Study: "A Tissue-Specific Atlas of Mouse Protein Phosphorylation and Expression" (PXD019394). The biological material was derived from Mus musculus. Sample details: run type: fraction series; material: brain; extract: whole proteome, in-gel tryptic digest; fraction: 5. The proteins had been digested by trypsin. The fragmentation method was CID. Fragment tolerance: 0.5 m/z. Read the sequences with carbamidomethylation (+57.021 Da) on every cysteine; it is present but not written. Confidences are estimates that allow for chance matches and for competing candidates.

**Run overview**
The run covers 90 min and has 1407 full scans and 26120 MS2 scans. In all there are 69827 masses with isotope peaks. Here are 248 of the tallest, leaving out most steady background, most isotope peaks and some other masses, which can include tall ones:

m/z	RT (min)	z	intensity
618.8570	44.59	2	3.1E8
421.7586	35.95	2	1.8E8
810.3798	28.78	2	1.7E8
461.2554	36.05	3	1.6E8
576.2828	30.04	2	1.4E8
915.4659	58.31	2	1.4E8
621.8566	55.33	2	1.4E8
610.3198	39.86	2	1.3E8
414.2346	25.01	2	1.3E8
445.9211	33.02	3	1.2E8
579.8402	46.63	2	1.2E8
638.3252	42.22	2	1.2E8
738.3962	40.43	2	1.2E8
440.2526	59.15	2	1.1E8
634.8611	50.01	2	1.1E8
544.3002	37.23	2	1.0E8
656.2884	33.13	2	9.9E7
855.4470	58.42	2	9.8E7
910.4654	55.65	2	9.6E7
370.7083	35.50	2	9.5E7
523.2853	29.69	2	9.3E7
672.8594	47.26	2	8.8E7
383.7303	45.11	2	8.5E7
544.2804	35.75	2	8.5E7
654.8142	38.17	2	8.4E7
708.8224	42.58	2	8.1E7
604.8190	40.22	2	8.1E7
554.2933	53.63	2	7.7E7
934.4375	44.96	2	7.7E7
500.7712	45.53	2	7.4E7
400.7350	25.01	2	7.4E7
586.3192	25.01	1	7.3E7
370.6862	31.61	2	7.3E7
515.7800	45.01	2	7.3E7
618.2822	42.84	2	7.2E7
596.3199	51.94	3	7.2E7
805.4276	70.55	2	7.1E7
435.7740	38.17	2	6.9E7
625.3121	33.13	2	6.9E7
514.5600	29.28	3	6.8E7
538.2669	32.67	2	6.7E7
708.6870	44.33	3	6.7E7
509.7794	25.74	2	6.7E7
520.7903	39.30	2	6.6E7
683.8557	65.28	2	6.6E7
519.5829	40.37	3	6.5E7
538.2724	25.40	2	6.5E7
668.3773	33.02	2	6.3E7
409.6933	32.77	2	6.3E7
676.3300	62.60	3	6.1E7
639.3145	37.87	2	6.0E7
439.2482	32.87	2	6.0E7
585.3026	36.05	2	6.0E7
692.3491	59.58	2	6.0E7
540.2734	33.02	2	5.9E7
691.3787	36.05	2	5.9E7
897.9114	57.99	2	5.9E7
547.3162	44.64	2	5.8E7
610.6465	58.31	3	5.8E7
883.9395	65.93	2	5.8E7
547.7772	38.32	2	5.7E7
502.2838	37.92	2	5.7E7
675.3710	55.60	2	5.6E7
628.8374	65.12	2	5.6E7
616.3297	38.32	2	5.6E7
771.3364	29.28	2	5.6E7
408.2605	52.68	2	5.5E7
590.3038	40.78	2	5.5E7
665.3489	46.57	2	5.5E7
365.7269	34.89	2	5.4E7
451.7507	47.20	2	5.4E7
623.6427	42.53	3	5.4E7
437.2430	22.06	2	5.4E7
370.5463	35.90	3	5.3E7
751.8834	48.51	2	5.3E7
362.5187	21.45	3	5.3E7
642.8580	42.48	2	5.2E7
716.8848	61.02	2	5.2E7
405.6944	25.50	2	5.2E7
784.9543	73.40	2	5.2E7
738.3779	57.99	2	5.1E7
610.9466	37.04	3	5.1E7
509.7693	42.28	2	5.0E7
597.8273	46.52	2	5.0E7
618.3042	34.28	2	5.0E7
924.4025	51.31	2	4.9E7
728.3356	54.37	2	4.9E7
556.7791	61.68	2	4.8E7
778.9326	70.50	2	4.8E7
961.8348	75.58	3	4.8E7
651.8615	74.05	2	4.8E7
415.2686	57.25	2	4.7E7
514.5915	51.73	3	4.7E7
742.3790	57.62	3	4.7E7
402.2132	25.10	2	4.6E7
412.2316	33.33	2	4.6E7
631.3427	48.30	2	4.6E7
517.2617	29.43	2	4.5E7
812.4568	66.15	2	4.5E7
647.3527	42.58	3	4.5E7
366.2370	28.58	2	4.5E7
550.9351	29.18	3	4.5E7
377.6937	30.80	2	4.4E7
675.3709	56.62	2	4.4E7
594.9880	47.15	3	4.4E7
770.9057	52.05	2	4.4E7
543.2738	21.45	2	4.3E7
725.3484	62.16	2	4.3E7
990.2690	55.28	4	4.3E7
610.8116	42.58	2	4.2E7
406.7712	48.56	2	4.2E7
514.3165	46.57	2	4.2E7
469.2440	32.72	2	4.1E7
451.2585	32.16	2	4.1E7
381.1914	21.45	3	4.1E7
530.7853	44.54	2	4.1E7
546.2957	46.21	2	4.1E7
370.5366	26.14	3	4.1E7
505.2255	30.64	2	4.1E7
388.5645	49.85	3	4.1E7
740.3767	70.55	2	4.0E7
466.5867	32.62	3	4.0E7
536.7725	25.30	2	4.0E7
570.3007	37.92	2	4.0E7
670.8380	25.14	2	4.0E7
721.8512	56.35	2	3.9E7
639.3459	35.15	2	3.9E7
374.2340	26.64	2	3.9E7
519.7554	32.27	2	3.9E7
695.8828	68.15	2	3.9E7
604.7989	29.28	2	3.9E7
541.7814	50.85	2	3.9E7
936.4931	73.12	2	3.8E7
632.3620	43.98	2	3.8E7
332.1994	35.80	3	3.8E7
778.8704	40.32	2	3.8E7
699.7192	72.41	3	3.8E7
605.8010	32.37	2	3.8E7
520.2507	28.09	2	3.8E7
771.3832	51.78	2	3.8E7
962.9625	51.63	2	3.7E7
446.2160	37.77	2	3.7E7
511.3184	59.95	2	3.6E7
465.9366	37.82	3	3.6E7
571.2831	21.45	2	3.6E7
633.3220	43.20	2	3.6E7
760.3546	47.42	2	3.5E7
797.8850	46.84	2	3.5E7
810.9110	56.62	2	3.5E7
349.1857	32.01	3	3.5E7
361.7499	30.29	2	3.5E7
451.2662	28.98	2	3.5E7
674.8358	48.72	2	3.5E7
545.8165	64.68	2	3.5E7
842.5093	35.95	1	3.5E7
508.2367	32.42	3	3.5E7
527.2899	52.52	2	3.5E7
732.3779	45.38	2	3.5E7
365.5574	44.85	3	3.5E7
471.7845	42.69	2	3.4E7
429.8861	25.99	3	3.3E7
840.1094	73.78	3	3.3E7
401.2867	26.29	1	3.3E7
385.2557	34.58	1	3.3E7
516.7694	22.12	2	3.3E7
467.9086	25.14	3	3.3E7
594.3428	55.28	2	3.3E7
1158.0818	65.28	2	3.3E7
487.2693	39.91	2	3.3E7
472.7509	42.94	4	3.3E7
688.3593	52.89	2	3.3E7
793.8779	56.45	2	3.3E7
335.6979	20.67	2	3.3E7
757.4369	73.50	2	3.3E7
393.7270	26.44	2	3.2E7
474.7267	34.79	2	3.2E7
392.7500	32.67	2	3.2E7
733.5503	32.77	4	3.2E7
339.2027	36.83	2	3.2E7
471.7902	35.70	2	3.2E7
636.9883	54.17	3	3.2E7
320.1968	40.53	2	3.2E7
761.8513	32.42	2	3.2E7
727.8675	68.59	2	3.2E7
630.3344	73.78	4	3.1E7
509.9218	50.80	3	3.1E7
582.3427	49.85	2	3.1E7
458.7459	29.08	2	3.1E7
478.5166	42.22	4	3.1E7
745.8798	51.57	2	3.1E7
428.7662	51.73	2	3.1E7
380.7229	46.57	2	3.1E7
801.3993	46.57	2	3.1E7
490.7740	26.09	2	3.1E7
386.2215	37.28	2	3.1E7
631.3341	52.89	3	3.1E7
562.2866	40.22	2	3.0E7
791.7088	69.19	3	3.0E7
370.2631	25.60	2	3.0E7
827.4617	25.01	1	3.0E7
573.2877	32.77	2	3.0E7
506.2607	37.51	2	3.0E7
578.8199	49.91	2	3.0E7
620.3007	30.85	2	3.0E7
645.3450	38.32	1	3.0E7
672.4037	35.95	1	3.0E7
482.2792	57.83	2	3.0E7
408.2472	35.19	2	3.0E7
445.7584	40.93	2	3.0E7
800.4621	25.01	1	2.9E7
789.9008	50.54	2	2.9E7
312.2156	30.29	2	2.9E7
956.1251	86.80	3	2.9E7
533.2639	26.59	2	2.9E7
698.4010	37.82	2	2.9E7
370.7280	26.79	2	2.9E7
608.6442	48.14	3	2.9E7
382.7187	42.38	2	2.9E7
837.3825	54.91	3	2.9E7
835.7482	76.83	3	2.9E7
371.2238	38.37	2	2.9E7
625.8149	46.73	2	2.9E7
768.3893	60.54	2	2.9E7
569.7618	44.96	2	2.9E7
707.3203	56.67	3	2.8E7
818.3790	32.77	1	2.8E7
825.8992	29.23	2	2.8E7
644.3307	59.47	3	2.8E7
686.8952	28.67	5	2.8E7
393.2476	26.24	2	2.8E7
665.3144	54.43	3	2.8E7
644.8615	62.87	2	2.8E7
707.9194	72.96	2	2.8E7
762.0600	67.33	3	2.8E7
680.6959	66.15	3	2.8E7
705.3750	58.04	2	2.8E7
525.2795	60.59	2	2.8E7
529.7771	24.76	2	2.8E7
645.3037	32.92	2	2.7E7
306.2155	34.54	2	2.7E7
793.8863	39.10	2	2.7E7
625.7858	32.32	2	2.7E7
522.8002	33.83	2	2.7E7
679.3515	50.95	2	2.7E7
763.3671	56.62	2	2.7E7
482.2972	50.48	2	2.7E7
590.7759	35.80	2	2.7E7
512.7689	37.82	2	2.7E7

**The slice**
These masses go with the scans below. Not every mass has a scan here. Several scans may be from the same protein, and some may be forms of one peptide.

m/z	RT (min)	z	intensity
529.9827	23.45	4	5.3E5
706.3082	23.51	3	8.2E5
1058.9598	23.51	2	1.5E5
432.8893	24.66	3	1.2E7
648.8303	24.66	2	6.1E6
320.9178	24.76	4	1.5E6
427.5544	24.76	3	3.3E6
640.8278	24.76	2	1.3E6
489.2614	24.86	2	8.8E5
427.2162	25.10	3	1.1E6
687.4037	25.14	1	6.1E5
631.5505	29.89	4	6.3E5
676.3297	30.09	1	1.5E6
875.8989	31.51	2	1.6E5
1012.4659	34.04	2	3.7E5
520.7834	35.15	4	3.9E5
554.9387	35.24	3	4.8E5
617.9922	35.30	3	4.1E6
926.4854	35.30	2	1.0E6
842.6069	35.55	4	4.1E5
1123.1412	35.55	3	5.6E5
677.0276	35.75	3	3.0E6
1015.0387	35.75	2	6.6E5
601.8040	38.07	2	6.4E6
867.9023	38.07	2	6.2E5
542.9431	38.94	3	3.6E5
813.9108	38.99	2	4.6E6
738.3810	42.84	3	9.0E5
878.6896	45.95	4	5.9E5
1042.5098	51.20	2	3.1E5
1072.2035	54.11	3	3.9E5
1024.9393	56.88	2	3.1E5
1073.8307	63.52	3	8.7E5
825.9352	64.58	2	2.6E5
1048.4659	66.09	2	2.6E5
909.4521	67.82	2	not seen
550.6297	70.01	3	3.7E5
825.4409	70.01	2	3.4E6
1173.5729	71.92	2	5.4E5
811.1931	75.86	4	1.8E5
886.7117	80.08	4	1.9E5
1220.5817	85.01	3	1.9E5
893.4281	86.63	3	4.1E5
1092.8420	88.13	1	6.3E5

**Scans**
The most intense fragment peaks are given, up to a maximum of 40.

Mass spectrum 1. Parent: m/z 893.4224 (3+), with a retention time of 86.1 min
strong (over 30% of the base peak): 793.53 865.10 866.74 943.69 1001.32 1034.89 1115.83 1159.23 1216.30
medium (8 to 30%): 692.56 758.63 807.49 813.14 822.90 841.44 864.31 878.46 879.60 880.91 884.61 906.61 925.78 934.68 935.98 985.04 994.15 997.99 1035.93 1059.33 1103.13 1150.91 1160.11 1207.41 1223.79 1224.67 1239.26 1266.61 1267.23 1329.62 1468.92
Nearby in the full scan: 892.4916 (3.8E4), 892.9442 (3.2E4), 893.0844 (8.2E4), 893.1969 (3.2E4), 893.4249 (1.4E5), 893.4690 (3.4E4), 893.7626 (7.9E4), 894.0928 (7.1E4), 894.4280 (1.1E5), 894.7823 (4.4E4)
Best match: VMYMDEEHFFSVEQITAM[Oxidation]LLTK
Probability correct: 99%
From: Heat shock protein 105 kDa (Hsph1, Q61699)
Assignments: 692.56 y6, 793.53 y7, 906.61 y8, 1034.89 y9, 1329.62 b10, 758.63 b12++, 943.69 b15++, 994.15 b16++, 1103.13 b18++, 1216.30 b20++, 1266.61 b21++, 934.68 b15-H2O++, 985.04 b16-H2O++, 822.90 b13++ or y14++, 1035.93 y9 isotope

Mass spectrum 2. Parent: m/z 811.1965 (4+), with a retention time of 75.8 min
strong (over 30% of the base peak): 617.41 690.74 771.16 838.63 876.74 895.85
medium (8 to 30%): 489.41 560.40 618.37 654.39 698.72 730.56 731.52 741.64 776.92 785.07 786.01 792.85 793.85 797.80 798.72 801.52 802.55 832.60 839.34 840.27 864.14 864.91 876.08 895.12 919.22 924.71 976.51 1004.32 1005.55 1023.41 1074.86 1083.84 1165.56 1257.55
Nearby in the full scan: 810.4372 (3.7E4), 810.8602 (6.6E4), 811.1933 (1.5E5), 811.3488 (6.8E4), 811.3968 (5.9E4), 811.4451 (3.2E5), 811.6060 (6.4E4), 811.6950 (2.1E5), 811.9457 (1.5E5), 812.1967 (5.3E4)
Best match: no confident match

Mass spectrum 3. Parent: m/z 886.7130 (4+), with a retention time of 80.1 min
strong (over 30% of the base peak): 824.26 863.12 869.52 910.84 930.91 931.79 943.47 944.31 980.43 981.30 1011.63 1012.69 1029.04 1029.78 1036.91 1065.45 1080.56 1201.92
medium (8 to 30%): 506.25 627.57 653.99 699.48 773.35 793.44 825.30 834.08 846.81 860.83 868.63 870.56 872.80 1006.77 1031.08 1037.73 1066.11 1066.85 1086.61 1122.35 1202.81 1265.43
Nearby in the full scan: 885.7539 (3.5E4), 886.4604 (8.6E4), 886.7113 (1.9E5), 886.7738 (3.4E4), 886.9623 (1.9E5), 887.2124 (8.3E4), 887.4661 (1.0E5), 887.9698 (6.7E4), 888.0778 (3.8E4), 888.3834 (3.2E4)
Best match: QGSSVDAAVAAALCLGIVAPHSSGLGGGGVMLVHDIR via the M+1 peak
Probability correct: 55%
Other contenders: Q[Deamidated]GSSVDAAVAAALCLGIVAPHSSGLGGGGVMLVHDIR (prob. 25%)
Either deamidation, or the instrument picked a heavier isotope.
From: Glutathione hydrolase 7 (Ggt7, Q99JP7), if the peptide is right
Assignments, taking the likeliest candidate: 930.91 y19++, 980.43 y20++, 653.99 y20+++, 1036.91 y21++, 1065.45 y22++, 1201.92 y24++, 863.12 y26+++, 943.47 y29+++, 1029.04 y32+++

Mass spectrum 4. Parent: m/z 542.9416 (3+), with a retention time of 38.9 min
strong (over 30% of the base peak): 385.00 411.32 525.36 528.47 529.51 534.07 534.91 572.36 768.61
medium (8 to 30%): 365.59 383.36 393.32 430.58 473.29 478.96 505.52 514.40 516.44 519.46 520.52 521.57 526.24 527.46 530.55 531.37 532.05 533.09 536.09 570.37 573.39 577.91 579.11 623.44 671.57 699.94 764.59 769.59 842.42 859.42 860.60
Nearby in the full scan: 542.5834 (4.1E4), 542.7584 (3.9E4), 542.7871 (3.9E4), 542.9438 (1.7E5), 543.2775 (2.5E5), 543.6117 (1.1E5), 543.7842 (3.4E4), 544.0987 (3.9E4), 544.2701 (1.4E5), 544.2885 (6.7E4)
Best match: ELNNVCEPVVTQPK
Probability correct: 90%
From: Heat shock protein 105 kDa (Hsph1, Q61699)
Assignments: 473.29 y4, 572.36 y5, 671.57 y6, 768.61 y7, 385.00 y7++, 570.37 b5, 859.42 b7, 478.96 b8++, 528.47 b9++, 577.91 b10++, 519.46 b9-H2O++, 573.39 y5 isotope, 769.59 y7 isotope, 860.60 b7 isotope

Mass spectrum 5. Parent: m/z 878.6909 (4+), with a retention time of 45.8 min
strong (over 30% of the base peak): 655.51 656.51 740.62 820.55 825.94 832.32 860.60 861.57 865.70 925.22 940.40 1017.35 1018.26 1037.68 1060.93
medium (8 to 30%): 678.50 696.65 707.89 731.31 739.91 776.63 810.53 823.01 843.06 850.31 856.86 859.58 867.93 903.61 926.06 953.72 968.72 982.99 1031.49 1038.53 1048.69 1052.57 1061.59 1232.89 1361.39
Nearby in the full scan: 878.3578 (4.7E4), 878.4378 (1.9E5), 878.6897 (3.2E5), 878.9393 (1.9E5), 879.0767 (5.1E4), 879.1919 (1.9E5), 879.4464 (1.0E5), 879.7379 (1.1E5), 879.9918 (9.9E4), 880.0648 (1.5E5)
Best match: ASDKYEALREEVSPSPLSSSTVEGAQHPPAAATK via the M+1 peak
Probability correct: 30%
Other contenders: ASDKYEALREEVSPSPLSSSTVEGAQ[Deamidated]HPPAAATK (prob. 5%)
From: Synergin gamma (Synrg, Q5SV85), if the peptide is right
Assignments, taking the likeliest candidate: 655.51 y7, 1048.69 y11, 776.63 y16++, 925.22 y19++, 968.72 y20++, 1017.35 y21++, 678.50 y21+++, 1060.93 y22++, 740.62 y23+++, 982.99 y29+++, 696.65 b12++, 832.32 b15++, 739.91 b13++ or b21-H2O+++, 1031.49 y11-NH3 or y30-H2O+++, 656.51 y7 isotope

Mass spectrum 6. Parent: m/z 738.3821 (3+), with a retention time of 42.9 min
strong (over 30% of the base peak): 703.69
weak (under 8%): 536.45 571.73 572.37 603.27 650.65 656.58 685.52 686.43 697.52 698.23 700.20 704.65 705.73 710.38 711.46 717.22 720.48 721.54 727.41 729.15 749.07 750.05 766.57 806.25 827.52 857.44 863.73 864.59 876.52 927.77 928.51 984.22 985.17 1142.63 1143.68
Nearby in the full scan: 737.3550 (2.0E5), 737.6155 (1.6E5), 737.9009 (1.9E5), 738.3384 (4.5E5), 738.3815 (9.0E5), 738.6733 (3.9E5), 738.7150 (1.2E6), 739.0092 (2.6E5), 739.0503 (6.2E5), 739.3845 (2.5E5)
Best match: VFLQDNPTRPTSPEAGNTLR
Probability correct: 90%
From: Anaphase-promoting complex subunit 2 (Anapc2, Q8BZQ7)
Assignments: 1142.63 y11, 749.07 y14++, 806.25 y15++, 863.73 y16++, 927.77 y17++, 984.22 y18++, 656.58 y18+++, 536.45 b9++, 1143.68 y11 isotope

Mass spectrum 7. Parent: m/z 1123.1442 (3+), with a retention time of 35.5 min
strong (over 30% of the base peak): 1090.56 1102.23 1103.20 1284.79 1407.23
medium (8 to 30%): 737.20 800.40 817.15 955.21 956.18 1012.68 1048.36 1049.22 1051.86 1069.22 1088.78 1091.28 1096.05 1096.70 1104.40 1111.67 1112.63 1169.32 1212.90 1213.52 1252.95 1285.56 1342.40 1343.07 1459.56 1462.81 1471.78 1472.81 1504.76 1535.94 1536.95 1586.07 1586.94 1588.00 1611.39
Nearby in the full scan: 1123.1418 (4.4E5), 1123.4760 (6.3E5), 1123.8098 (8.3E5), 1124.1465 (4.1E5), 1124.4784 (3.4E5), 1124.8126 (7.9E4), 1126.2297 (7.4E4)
Best match: VPTEEEDGSSLEADM[Oxidation]ECPNQRPTESSDVDK
Probability correct: 90%
From: Heat shock protein 105 kDa (Hsph1, Q61699)
Assignments: 817.15 y14++, 955.21 y16++, 1012.68 y17++, 1048.36 y18++, 1169.32 y20++, 1212.90 y21++, 1284.79 y23++, 1342.40 y24++, 1535.94 y27++, 1586.07 y28++, 1090.56 y29+++, 800.40 b7, 1459.56 b14, 1611.39 b29++

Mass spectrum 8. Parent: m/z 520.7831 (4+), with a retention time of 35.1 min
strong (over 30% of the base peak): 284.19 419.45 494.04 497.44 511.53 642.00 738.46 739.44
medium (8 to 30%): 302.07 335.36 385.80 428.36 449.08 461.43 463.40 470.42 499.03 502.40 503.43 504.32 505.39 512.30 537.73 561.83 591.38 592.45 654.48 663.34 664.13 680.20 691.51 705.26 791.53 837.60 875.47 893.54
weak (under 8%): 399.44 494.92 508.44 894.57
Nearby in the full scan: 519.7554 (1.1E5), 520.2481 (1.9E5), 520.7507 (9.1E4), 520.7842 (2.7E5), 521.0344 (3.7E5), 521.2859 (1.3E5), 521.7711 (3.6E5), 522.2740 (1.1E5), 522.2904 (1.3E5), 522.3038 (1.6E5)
Best match: VKELN[Deamidated]NVCEPVVTQPKPK
Probability correct: 45%
Other contenders: VKELNN[Deamidated]VCEPVVTQPKPK (prob. 40%); VKELNNVCEPVVTQPKPK via the M+1 peak (prob. 10%)
From: Heat shock protein 105 kDa (Hsph1, Q61699)
Assignments, taking the likeliest candidate: 399.44 y7++, 449.08 y8++, 497.44 y9++, 561.83 y10++, 642.00 y11++, 428.36 y11+++, 691.51 y12++, 461.43 y12+++, 537.73 y14+++, 470.42 b4

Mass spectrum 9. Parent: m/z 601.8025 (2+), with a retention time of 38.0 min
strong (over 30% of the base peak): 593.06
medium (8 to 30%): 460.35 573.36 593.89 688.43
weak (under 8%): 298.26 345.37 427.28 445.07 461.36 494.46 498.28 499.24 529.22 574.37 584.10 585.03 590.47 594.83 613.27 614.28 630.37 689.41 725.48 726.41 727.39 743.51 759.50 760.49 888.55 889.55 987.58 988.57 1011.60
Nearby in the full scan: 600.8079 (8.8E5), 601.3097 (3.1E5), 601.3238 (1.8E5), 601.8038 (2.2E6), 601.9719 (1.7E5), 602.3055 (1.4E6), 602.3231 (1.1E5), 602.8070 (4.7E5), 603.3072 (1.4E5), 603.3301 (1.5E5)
Best match: DAQEEWRLR
Probability correct: 90%
From: Leucine-rich repeat-containing protein 18 (Lrrc18, Q9CQ07)
Assignments: 888.55 y6, 573.36 b5, 613.27 y4-NH3, 593.06 prec-H2O++, 574.37 b5 isotope, 614.28 y4-NH3 isotope, 889.55 y6 isotope

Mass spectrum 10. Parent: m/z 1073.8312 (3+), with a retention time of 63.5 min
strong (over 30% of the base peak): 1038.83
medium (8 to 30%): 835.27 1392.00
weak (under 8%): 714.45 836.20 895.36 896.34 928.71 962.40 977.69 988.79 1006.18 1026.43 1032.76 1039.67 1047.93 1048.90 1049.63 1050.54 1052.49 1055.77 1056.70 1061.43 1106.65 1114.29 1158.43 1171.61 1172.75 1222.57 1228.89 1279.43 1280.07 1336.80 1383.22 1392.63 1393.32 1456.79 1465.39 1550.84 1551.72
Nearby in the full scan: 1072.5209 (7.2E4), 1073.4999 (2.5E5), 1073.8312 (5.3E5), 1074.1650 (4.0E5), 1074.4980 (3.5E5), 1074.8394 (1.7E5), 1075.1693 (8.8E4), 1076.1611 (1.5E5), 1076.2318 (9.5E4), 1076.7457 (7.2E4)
Best match: AAM[Oxidation]FPETLDEGMQIPSTQFDAAHPTNVQR via the M+1 peak
Probability correct: 50%
Other contenders: AAM[Oxidation]FPETLDEGMQ[Deamidated]IPSTQFDAAHPTNVQR (prob. 10%); AAM[Oxidation]FPETLDEGMQIPSTQ[Deamidated]FDAAHPTNVQR (prob. 10%); AAM[Oxidation]FPETLDEGMQIPSTQFDAAHPTN[Deamidated]VQR (prob. 5%)
From: Catenin beta-1 (Ctnnb1, Q02248), if the peptide is right
Assignments, taking the likeliest candidate: 835.27 y15++, 1392.00 y25++, 1026.43 y27+++, 1550.84 b14, 1551.72 b14 isotope

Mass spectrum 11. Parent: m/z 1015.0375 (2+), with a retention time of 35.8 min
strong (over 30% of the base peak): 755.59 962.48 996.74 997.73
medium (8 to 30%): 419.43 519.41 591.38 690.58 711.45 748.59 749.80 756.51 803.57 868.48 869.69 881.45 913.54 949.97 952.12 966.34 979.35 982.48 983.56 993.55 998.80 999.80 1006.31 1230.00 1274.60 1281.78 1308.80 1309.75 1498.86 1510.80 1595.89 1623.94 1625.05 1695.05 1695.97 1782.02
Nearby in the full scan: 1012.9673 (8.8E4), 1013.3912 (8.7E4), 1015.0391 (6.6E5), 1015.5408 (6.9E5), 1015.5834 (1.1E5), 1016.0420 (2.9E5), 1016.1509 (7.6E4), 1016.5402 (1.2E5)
Best match: SVSTRPQPAGSAAASAALASTK
Probability correct: 90%
From: Synergin gamma (Synrg, Q5SV85)
Assignments: 519.41 y5, 748.59 y8, 1498.86 y17, 756.51 b7, 1281.78 b14, 1510.80 b17, 1623.94 b18, 1695.05 b19, 1782.02 b20, 869.69 y19-H2O++, 962.48 y21-H2O++, 1006.31 prec-H2O++, 1625.05 b18 isotope, 1695.97 b19 isotope

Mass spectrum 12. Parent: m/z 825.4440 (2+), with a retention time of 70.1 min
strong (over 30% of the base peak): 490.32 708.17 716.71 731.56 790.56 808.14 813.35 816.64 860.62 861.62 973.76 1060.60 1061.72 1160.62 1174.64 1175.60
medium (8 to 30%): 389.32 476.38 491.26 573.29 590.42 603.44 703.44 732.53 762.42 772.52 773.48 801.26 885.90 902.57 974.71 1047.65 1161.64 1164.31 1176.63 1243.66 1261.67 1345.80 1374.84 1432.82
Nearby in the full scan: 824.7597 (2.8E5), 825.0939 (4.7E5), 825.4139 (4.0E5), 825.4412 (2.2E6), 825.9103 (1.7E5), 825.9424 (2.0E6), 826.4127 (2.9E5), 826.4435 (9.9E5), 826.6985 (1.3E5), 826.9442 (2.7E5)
Best match: AFSGLNSLEQLTLEK
Probability correct: 99%
From: Leucine-rich repeat and immunoglobulin-like domain-containing nogo receptor-interacting protein 1 (Lingo1, Q9D1T0)
Assignments: 389.32 y3, 490.32 y4, 603.44 y5, 731.56 y6, 860.62 y7, 973.76 y8, 1060.60 y9, 1174.64 y10, 716.71 y13++, 476.38 b5, 590.42 b6, 790.56 b8, 1047.65 b10, 1160.62 b11, 1261.67 b12, 1374.84 b13, 573.29 b6-NH3, 772.52 b8-H2O, 902.57 b9-NH3, 1243.66 b12-H2O, 762.42 a8, 816.64 prec-H2O++, 491.26 y4 isotope, 732.53 y6 isotope, 861.62 y7 isotope, 974.71 y8 isotope, 1061.72 y9 isotope, 1161.64 b11 isotope, 1175.60 y10 isotope

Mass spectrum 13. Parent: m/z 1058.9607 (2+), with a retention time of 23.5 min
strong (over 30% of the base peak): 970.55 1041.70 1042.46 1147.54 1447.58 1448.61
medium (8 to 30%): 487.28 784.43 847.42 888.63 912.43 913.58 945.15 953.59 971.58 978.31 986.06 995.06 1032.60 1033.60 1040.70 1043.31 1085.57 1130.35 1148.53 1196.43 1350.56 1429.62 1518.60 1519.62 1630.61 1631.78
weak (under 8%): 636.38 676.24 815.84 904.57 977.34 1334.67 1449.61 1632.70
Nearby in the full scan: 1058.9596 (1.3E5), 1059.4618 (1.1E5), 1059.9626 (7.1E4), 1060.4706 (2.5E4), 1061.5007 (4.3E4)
Best match: NNLGAEAPHQN[Deamidated]GECHPNEK
Probability correct: 99%
From: Heat shock protein 105 kDa (Hsph1, Q61699)
Assignments: 487.28 y4, 784.43 y6, 913.58 y7, 970.55 y8, 1085.57 y9, 1350.56 y11, 676.24 y11++, 1447.58 y12, 1518.60 y13, 888.63 y16++, 945.15 y17++, 904.57 b9, 1032.60 b10, 1147.54 b11, 1630.61 b15, 986.06 b18++, 1196.43 y10-NH3, 1429.62 y12-H2O, 971.58 y8 isotope, 1033.60 b10 isotope, 1148.53 b11 isotope, 1448.61 y12 isotope, 1519.62 y13 isotope, 1631.78 b15 isotope

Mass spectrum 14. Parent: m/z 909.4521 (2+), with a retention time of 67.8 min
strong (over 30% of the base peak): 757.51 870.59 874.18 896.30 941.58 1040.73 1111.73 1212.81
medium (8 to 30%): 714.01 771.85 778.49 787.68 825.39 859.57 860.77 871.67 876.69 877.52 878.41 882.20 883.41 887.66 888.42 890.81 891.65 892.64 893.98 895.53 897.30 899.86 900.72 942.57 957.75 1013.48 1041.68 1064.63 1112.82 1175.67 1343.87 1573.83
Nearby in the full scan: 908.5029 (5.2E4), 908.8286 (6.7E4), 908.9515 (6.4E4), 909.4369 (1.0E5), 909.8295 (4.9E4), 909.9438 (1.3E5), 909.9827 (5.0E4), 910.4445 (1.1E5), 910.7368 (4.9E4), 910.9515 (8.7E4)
Best match: LMN[Deamidated]DMTAVALNYGIYK
Probability correct: 90%
From: Heat shock protein 105 kDa (Hsph1, Q61699)
Assignments: 757.51 y6, 870.59 y7, 941.58 y8, 1040.73 y9, 1111.73 y10, 1212.81 y11, 1343.87 y12, 1573.83 y14, 787.68 y14++, 778.49 b7, 877.52 b8, 1175.67 b11, 859.57 b8-H2O, 860.77 b8-H2O isotope, 871.67 y7 isotope, 878.41 b8 isotope, 942.57 y8 isotope, 1041.68 y9 isotope, 1112.82 y10 isotope

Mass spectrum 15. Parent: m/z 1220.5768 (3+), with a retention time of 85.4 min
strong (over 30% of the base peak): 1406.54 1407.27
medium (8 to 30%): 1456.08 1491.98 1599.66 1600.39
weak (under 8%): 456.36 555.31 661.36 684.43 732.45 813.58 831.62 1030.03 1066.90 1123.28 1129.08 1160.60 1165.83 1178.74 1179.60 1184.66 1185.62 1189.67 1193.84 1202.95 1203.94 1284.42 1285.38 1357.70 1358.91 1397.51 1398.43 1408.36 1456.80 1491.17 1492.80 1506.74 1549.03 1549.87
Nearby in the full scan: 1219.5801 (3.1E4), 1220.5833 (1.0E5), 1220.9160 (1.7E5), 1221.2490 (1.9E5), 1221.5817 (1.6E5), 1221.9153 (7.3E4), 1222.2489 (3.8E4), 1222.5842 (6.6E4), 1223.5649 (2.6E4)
Best match: EFSVTDAVPFPISLVWNHDSEETEGVHEVFSR
Probability correct: 90%
From: Heat shock protein 105 kDa (Hsph1, Q61699)
Assignments: 1160.60 y10, 1284.42 y22++, 1357.70 y23++, 1406.54 y24++, 1456.08 y25++, 1491.17 y26++, 1549.03 y27++, 1599.66 y28++, 661.36 b6-H2O, 732.45 b7-H2O

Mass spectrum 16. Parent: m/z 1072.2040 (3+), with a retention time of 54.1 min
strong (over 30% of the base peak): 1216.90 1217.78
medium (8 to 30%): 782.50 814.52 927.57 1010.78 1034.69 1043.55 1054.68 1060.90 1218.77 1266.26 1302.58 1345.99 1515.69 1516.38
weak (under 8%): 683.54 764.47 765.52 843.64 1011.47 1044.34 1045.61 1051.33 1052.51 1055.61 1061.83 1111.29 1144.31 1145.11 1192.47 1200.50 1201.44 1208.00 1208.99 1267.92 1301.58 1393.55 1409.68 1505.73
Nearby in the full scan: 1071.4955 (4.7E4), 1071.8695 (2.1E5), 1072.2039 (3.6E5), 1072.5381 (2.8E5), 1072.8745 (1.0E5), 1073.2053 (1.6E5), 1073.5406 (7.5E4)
Best match: SPPDQSAVPNTPPSTPVKLEEDLPQEPTSR via the M+1 peak
Probability correct: 60%
Other contenders: SPPDQSAVPN[Deamidated]TPPSTPVKLEEDLPQEPTSR (prob. 15%)
Either deamidation, or the instrument picked a heavier isotope.
From: Alpha-adducin (Add1, Q9QYC0), if the peptide is right
Assignments, taking the likeliest candidate: 814.52 y7, 927.57 y8, 1060.90 y19++, 1111.29 y20++, 1216.90 y22++, 1266.26 y23++, 1515.69 y28++, 1010.78 y28+++, 683.54 b7, 782.50 b8, 1144.31 b22++, 764.47 b8-H2O

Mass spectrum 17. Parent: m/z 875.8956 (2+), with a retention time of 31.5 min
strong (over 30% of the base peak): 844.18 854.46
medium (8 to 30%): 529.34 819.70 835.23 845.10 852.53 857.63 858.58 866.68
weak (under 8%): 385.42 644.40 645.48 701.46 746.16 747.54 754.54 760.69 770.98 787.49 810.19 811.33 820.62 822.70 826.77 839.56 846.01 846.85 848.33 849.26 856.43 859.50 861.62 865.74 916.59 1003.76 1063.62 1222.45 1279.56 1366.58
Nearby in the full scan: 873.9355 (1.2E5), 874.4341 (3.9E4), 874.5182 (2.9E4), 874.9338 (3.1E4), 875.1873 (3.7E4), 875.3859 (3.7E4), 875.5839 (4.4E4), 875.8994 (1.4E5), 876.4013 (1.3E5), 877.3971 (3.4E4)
Best match: LPSSSSEM[Oxidation]GSQDGSPLR
Probability correct: 99%
From: Glutathione hydrolase 7 (Ggt7, Q99JP7)
Assignments: 529.34 y5, 644.40 y6, 916.59 y9, 1063.62 y10, 770.98 y15++, 819.70 y16++, 835.23 b8, 1222.45 b12, 866.68 prec-H2O++

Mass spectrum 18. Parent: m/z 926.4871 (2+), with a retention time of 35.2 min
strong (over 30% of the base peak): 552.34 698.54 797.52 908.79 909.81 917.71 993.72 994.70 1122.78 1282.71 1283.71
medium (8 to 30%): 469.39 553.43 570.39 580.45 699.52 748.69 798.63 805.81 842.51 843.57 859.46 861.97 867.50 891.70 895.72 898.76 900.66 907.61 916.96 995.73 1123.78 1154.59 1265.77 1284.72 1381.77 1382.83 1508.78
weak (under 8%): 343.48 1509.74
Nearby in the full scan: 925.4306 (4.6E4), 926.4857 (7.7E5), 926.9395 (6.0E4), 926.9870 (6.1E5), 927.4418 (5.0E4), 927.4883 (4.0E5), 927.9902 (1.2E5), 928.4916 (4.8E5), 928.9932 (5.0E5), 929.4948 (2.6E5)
Relative to scan 4, this peptide measures about 225.16 Da heavier. The peaks in common include that scan's b5 and b7. Shifted by that mass: that scan's y4 to 698.54 (y6 here), y5 to 797.52 (y7 here), y7 to 993.72 (y9 here).
Best match: ELNNVCEPVVTQPKPK
Probability correct: 99%
From: Heat shock protein 105 kDa (Hsph1, Q61699)
Assignments: 469.39 y4, 698.54 y6, 797.52 y7, 993.72 y9, 1122.78 y10, 1282.71 y11, 1381.77 y12, 748.69 y13++, 805.81 y14++, 861.97 y15++, 570.39 b5, 859.46 b7, 1154.59 b10, 580.45 y5-NH3, 1265.77 y11-NH3, 552.34 b5-H2O, 842.51 b7-NH3, 917.71 prec-H2O++, 699.52 y6 isotope, 798.63 y7 isotope, 994.70 y9 isotope, 1123.78 y10 isotope, 1283.71 y11 isotope, 1382.83 y12 isotope

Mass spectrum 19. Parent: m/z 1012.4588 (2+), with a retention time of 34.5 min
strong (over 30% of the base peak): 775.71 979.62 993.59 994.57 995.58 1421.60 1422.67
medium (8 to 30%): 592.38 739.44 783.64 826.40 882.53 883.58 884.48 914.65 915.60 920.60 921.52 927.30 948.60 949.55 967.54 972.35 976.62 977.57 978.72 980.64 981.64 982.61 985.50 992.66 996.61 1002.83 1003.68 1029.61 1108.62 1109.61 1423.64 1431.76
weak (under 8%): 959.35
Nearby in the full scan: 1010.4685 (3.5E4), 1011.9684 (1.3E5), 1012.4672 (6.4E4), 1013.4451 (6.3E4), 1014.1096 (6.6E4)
Best match: GISTDKPSENPASFGESGDK via the M+1 peak
Probability correct: 75%
Other contenders: GISTDKPSEN[Deamidated]PASFGESGDK (prob. 10%)
Either deamidation, or the instrument picked a heavier isotope.
From: Synergin gamma (Synrg, Q5SV85)
Assignments, taking the likeliest candidate: 592.38 y6, 739.44 y7, 826.40 y8, 994.57 y10, 1108.62 y11, 1421.60 y14, 775.71 y15++, 927.30 y18++, 915.60 b9, 1029.61 b10, 1431.76 b14, 995.58 y10 isotope, 1422.67 y14 isotope

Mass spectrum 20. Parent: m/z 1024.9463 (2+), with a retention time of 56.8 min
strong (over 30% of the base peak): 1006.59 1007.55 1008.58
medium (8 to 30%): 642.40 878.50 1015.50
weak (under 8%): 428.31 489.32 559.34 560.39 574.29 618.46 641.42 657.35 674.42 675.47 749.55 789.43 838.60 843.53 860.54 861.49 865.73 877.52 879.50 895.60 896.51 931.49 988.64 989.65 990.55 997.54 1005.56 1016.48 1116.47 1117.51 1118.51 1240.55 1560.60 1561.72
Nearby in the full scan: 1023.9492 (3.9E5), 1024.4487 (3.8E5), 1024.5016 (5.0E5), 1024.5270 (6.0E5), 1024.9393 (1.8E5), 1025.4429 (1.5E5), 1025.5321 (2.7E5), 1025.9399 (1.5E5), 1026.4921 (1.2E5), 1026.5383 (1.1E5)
Best match: SGSIDDSFTDFQEMPASSK
Probability correct: 60%
From: Synergin gamma (Synrg, Q5SV85), if the peptide is right
Assignments: 489.32 y5, 749.55 y7, 877.52 y8, 1240.55 y11, 1560.60 b14, 860.54 y8-NH3, 1006.59 y9-H2O, 997.54 a10, 1007.55 b10-H2O or y9-NH3, 1015.50 prec-H2O++, 861.49 y8-NH3 isotope, 1561.72 b14 isotope

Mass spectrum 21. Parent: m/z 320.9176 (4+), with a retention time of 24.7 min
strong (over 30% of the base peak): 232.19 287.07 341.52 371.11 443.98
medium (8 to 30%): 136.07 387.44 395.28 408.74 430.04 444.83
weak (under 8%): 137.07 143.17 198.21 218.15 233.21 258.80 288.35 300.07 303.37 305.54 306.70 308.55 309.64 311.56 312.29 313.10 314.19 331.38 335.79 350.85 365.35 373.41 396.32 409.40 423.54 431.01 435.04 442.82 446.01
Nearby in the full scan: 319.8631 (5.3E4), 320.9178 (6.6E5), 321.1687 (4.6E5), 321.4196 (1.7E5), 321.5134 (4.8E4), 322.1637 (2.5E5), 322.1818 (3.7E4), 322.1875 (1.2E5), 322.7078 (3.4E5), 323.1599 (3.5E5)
Best match: GLHEAHQLYGR
Probability correct: 95%
From: Glutathione hydrolase 7 (Ggt7, Q99JP7)
Assignments: 232.19 y2, 395.28 y3, 371.11 y9+++, 408.74 y10+++, 443.98 b8++, 387.44 y6++ or b7++, 136.07 imm. Y, 396.32 y3 isotope

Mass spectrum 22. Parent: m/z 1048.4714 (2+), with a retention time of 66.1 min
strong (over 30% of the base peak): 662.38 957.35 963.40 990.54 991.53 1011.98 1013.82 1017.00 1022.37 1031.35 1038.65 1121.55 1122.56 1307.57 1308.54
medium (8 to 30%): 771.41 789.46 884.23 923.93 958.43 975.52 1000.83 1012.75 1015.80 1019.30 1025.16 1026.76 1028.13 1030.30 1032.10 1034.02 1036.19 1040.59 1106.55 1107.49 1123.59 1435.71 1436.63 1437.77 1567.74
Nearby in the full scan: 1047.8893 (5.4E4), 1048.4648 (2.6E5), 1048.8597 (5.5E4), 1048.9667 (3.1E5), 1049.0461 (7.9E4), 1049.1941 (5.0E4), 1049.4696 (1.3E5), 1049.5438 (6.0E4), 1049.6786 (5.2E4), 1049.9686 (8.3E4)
Best match: SVNEVMEWMNN[Deamidated]VMNAQAK
Probability correct: 50%
Other contenders: SVNEVMEWMN[Deamidated]NVMNAQAK (prob. 30%)
Localization is not certain.
From: Heat shock protein 105 kDa (Hsph1, Q61699)
Assignments, taking the likeliest candidate: 662.38 y6, 990.54 y9, 1121.55 y10, 1307.57 y11, 1436.63 y12, 1567.74 y13, 789.46 b7, 975.52 b8, 1106.55 b9, 771.41 b7-H2O, 991.53 y9 isotope, 1122.56 y10 isotope, 1308.54 y11 isotope, 1437.77 y12 isotope

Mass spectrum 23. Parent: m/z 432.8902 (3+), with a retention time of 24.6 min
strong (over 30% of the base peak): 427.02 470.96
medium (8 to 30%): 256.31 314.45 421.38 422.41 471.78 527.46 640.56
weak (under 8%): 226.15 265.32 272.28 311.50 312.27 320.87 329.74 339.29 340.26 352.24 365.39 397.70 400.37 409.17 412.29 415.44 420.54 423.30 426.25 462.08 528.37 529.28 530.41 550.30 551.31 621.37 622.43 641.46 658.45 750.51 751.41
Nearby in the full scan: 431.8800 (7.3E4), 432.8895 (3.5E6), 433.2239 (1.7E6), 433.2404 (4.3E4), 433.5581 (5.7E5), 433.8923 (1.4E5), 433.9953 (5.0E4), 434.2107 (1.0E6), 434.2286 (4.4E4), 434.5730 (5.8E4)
Best match: QDLPNAEEKPR
Probability correct: 99%
From: Heat shock protein 105 kDa (Hsph1, Q61699)
Assignments: 272.28 y2, 400.37 y3, 529.28 y4, 658.45 y5, 329.74 y5++, 365.39 y6++, 470.96 y8++, 314.45 y8+++, 527.46 y9++, 226.15 b2-H2O, 339.29 b3-H2O, 340.26 b3-NH3, 427.02 prec-H2O+++, 530.41 y4 isotope

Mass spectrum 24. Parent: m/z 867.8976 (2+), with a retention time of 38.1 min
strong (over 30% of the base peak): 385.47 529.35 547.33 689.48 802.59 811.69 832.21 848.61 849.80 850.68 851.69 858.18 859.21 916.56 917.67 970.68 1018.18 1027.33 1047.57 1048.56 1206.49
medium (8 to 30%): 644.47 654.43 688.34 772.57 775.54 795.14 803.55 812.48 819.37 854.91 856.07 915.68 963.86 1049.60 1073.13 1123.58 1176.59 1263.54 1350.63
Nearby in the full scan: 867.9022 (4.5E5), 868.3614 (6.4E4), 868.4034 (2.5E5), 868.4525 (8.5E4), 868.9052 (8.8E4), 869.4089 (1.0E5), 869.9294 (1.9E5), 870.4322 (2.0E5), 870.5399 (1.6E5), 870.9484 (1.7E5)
Relative to scan 17, the neutral mass is about 16.00 Da lighter. Recurring here: scan 17's y5, y6 and y9. Moved by the same mass, divided by the ion's charge: that scan's b8 to 819.37, b12 to 1206.49, y10 to 1047.57, y16++ to 811.69.
Best match: LPSSSSEMGSQDGSPLR
Probability correct: 99%
From: Glutathione hydrolase 7 (Ggt7, Q99JP7)
Assignments: 529.35 y5, 644.47 y6, 772.57 y7, 916.56 y9, 1047.57 y10, 1176.59 y11, 811.69 y16++, 688.34 b7, 819.37 b8, 1206.49 b12, 1263.54 b13 or y12, 1350.63 y13 or b14, 859.21 prec-H2O++, 917.67 y9 isotope, 1048.56 y10 isotope

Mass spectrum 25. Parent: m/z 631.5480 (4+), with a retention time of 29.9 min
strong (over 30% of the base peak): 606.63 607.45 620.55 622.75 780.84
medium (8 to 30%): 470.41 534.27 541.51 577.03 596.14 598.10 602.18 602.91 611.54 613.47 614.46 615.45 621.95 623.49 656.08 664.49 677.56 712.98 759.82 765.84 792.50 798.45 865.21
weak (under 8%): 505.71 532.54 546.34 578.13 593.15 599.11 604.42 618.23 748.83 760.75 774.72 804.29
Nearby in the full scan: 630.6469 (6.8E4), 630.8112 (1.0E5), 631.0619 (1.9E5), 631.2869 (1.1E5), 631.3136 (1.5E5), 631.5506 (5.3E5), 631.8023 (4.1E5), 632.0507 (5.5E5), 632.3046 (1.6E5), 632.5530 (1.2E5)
Best match: IATIHECDSGEASAAATPHPATTSK
Probability correct: 90%
From: Voltage-dependent calcium channel beta subunit-associated regulatory protein (Cbarp, Q66L44)
Assignments: 604.42 y6, 541.51 y11++, 577.03 y12++, 656.08 y14++, 792.50 y17++, 780.84 y23+++, 712.98 b14-H2O++, 620.55 y13++ or y19+++

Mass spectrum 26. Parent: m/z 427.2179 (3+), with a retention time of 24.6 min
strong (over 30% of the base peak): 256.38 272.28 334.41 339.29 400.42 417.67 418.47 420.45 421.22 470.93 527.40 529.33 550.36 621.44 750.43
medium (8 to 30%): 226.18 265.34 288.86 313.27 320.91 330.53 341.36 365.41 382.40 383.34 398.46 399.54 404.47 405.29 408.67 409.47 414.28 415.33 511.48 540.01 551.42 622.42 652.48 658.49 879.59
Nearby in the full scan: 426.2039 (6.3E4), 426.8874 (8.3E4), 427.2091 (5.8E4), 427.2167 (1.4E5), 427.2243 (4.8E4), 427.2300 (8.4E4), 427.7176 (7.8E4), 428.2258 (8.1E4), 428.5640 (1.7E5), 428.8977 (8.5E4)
Compared with scan 23, this peptide measures about 17.02 Da lighter. Shared peaks include that scan's y2, y3, y4, y5, y6++, y8++ and y9++.
Best match: [Gln->pyro-Glu]-QDLPNAEEKPR
Probability correct: 90%
From: Heat shock protein 105 kDa (Hsph1, Q61699)
Assignments: 272.28 y2, 400.42 y3, 529.33 y4, 265.34 y4++, 658.49 y5, 365.41 y6++, 470.93 y8++, 527.40 y9++, 382.40 y3-H2O, 383.34 y3-NH3, 511.48 y4-H2O, 320.91 y5-H2O++, 421.22 prec-H2O+++

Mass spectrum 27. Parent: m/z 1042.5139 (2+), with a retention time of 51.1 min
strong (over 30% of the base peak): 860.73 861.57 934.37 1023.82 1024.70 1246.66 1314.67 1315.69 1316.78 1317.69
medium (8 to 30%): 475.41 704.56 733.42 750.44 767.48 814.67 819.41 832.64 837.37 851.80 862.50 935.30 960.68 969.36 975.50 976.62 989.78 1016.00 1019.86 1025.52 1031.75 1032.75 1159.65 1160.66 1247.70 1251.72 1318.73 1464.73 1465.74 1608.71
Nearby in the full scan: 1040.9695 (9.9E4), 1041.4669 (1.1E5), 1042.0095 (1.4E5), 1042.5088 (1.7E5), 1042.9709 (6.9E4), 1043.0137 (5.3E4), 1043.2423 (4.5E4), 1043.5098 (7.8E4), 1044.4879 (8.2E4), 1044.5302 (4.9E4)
Best match: DTFPSAFASGAAQQTQTQVK via the M+1 peak
Probability correct: 99%
From: Synergin gamma (Synrg, Q5SV85)
Assignments: 475.41 y4, 704.56 y6, 832.64 y7, 960.68 y8, 1031.75 y9, 1159.65 y11, 1246.66 y12, 1464.73 y14, 860.73 y17++, 934.37 y18++, 837.37 b8, 1251.72 b13, 1608.71 b16, 814.67 y7-H2O, 851.80 y17-H2O++, 819.41 b8-H2O, 1032.75 y9 isotope, 1160.66 y11 isotope, 1247.70 y12 isotope, 1465.74 y14 isotope

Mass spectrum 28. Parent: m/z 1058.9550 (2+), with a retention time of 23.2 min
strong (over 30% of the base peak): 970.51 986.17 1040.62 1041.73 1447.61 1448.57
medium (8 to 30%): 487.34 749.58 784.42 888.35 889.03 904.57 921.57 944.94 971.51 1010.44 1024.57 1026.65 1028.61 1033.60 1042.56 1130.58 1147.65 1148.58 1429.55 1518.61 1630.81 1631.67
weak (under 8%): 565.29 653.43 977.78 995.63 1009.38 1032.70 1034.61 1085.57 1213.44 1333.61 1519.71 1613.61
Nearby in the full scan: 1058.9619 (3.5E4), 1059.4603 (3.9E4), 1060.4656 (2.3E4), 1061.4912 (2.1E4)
The same precursor as scan 13 and at about the same time. Shared peaks include scan 13's y4, y6, y8, y9, y12, y13, y16++ and y17++.
Best match: NNLGAEAPHQN[Deamidated]GECHPNEK
Probability correct: 99%
From: Heat shock protein 105 kDa (Hsph1, Q61699)
Assignments: 487.34 y4, 784.42 y6, 970.51 y8, 1085.57 y9, 1213.44 y10, 1447.61 y12, 1518.61 y13, 888.35 y16++, 944.94 y17++, 904.57 b9, 1032.70 b10, 1147.65 b11, 1630.81 b15, 921.57 b17++, 986.17 b18++, 1429.55 y12-H2O, 653.43 b7-NH3, 749.58 b8-H2O, 1130.58 b11-NH3, 565.29 b11-H2O++, 1613.61 b15-NH3, 971.51 y8 isotope, 1148.58 b11 isotope, 1448.57 y12 isotope, 1519.71 y13 isotope, 1631.67 b15 isotope

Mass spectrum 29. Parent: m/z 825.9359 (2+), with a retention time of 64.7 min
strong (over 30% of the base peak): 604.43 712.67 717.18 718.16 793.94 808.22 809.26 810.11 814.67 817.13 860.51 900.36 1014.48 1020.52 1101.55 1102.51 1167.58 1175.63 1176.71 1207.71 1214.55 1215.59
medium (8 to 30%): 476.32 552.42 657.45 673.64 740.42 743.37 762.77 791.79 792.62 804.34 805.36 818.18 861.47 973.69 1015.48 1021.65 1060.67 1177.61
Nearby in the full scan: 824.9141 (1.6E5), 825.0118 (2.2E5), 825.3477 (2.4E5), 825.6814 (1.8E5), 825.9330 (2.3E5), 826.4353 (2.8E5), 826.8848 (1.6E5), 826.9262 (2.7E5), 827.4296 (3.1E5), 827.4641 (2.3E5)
Against scan 12, the neutral mass is about 0.98 Da heavier. Shared peaks include that scan's b5, y7, y8, y9 and y13++.
Best match: AFSGLN[Deamidated]SLEQLTLEK
Probability correct: 70%
From: Leucine-rich repeat and immunoglobulin-like domain-containing nogo receptor-interacting protein 1 (Lingo1, Q9D1T0), if the peptide is right
Assignments: 860.51 y7, 973.69 y8, 1060.67 y9, 1175.63 y10, 673.64 y12++, 717.18 y13++, 476.32 b5, 817.13 prec-H2O++, 861.47 y7 isotope, 1176.71 y10 isotope

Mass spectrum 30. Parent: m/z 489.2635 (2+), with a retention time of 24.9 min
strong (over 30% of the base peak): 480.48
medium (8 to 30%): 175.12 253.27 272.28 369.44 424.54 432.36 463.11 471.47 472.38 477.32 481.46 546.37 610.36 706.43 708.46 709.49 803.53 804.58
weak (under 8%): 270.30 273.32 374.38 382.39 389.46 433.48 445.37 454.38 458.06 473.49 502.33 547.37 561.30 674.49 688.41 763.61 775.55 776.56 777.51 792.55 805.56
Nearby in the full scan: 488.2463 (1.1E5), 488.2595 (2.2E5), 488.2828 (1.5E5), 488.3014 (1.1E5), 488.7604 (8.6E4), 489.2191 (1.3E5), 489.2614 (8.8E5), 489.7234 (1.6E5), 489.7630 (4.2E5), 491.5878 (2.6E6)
Best match: LRFEQER
Probability correct: 80%
Assignments: 175.12 y1, 432.36 y3, 561.30 y4, 708.46 y5, 270.30 b2, 546.37 b4, 674.49 b5, 803.53 b6, 272.28 y4-H2O++, 253.27 b2-NH3, 389.46 a3, 775.55 a6, 480.48 prec-H2O++, 433.48 y3 isotope, 547.37 b4 isotope, 709.49 y5 isotope, 804.58 b6 isotope

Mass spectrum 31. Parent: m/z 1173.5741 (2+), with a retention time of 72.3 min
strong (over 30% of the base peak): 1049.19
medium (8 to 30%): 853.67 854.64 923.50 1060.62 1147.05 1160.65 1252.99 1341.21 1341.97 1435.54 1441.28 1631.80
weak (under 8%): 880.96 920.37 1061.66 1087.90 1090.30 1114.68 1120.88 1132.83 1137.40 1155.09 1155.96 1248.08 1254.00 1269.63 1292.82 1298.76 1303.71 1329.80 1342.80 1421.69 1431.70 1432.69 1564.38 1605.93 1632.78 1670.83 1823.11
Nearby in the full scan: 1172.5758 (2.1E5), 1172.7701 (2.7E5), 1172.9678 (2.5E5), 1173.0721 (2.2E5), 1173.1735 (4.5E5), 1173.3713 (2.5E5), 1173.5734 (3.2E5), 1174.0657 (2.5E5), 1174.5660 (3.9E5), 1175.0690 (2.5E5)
Best match: AVSQVLDSLEEIHALTDCSEK via the M+2 peak
Probability correct: 90%
From: Peripheral plasma membrane protein CASK (Cask, O70589)
Assignments: 923.50 y8, 1060.62 y9, 1431.70 y12, 1631.80 y14, 1137.40 y20++, 1421.69 b13, 1605.93 b15, 1061.66 y9 isotope, 1432.69 y12 isotope, 1632.78 y14 isotope

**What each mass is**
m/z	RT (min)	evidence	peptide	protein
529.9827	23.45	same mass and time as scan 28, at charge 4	NNLGAEAPHQN[Deamidated]GECHPNEK	Hsph1
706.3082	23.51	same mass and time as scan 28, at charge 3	NNLGAEAPHQN[Deamidated]GECHPNEK	Hsph1
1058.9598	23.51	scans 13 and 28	NNLGAEAPHQN[Deamidated]GECHPNEK	Hsph1
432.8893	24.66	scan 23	QDLPNAEEKPR	Hsph1
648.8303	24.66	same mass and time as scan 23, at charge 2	QDLPNAEEKPR	Hsph1
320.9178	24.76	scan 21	GLHEAHQLYGR	Ggt7
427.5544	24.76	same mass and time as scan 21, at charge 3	GLHEAHQLYGR	Ggt7
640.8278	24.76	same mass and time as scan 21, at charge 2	GLHEAHQLYGR	Ggt7
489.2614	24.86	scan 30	LRFEQER (uncertain)	-
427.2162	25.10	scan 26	[Gln->pyro-Glu]-QDLPNAEEKPR	Hsph1
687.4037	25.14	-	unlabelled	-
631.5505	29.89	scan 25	IATIHECDSGEASAAATPHPATTSK	Cbarp
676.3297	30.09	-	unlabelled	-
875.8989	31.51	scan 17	LPSSSSEM[Oxidation]GSQDGSPLR	Ggt7
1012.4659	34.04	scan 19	GISTDKPSENPASFGESGDK via the M+1 peak (uncertain)	Synrg
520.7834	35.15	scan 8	VKELN[Deamidated]NVCEPVVTQPKPK (modification uncertain)	Hsph1
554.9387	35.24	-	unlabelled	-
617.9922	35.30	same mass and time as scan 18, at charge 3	ELNNVCEPVVTQPKPK	Hsph1
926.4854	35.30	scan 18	ELNNVCEPVVTQPKPK	Hsph1
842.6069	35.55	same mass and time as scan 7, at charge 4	VPTEEEDGSSLEADM[Oxidation]ECPNQRPTESSDVDK	Hsph1
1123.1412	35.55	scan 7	VPTEEEDGSSLEADM[Oxidation]ECPNQRPTESSDVDK	Hsph1
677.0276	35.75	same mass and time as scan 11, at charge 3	SVSTRPQPAGSAAASAALASTK	Synrg
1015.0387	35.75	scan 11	SVSTRPQPAGSAAASAALASTK	Synrg
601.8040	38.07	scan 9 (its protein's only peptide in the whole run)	DAQEEWRLR	Lrrc18 (rests on one peptide)
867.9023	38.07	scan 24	LPSSSSEMGSQDGSPLR	Ggt7
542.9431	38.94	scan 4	ELNNVCEPVVTQPK	Hsph1
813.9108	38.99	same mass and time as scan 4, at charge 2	ELNNVCEPVVTQPK	Hsph1
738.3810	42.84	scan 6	VFLQDNPTRPTSPEAGNTLR	Anapc2
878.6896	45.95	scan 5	ASDKYEALREEVSPSPLSSSTVEGAQHPPAAATK via the M+1 peak (only a guess)	Synrg, if the peptide is right
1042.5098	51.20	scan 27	DTFPSAFASGAAQQTQTQVK via the M+1 peak	Synrg
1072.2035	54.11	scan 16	SPPDQSAVPNTPPSTPVKLEEDLPQEPTSR via the M+1 peak (uncertain)	Add1, if the peptide is right
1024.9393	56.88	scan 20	SGSIDDSFTDFQEMPASSK (uncertain)	Synrg, if the peptide is right
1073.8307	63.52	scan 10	AAM[Oxidation]FPETLDEGMQIPSTQFDAAHPTNVQR via the M+1 peak (only a guess)	Ctnnb1, if the peptide is right
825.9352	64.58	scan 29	AFSGLN[Deamidated]SLEQLTLEK (uncertain)	Lingo1, if the peptide is right
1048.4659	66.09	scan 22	SVNEVMEWMNN[Deamidated]VMNAQAK (site uncertain)	Hsph1
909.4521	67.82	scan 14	LMN[Deamidated]DMTAVALNYGIYK	Hsph1
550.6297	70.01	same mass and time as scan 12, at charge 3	AFSGLNSLEQLTLEK	Lingo1
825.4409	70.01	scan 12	AFSGLNSLEQLTLEK	Lingo1
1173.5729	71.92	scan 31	AVSQVLDSLEEIHALTDCSEK via the M+2 peak	Cask
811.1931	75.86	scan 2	unlabelled	-
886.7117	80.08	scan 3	QGSSVDAAVAAALCLGIVAPHSSGLGGGGVMLVHDIR via the M+1 peak (uncertain)	Ggt7, if the peptide is right
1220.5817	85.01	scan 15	EFSVTDAVPFPISLVWNHDSEETEGVHEVFSR	Hsph1
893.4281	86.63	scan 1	VMYMDEEHFFSVEQITAM[Oxidation]LLTK	Hsph1
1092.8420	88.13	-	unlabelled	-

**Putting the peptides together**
- Scans 1, 4, 7, 8, 13, 14, 15, 18, 22, 23, 26 and 28: 10 peptides of Heat shock protein 105 kDa (Hsph1, Q61699). These scans cover residues 103-124, 170-196, 391-422, 501-530, 755-772, 790-807 and 832-850 of its 858 residues.
- Scans 11, 19 and 27: 3 peptides of Synergin gamma (Synrg, Q5SV85). These scans cover residues 515-534, 584-603 and 636-657 of its 1306 residues. Scans 5 and 20 may belong here too.
- Scans 17, 21 and 24: 2 peptides of Glutathione hydrolase 7 (Ggt7, Q99JP7). These scans cover residues 70-86 and 238-248 of its 662 residues. Scan 3 may belong here too.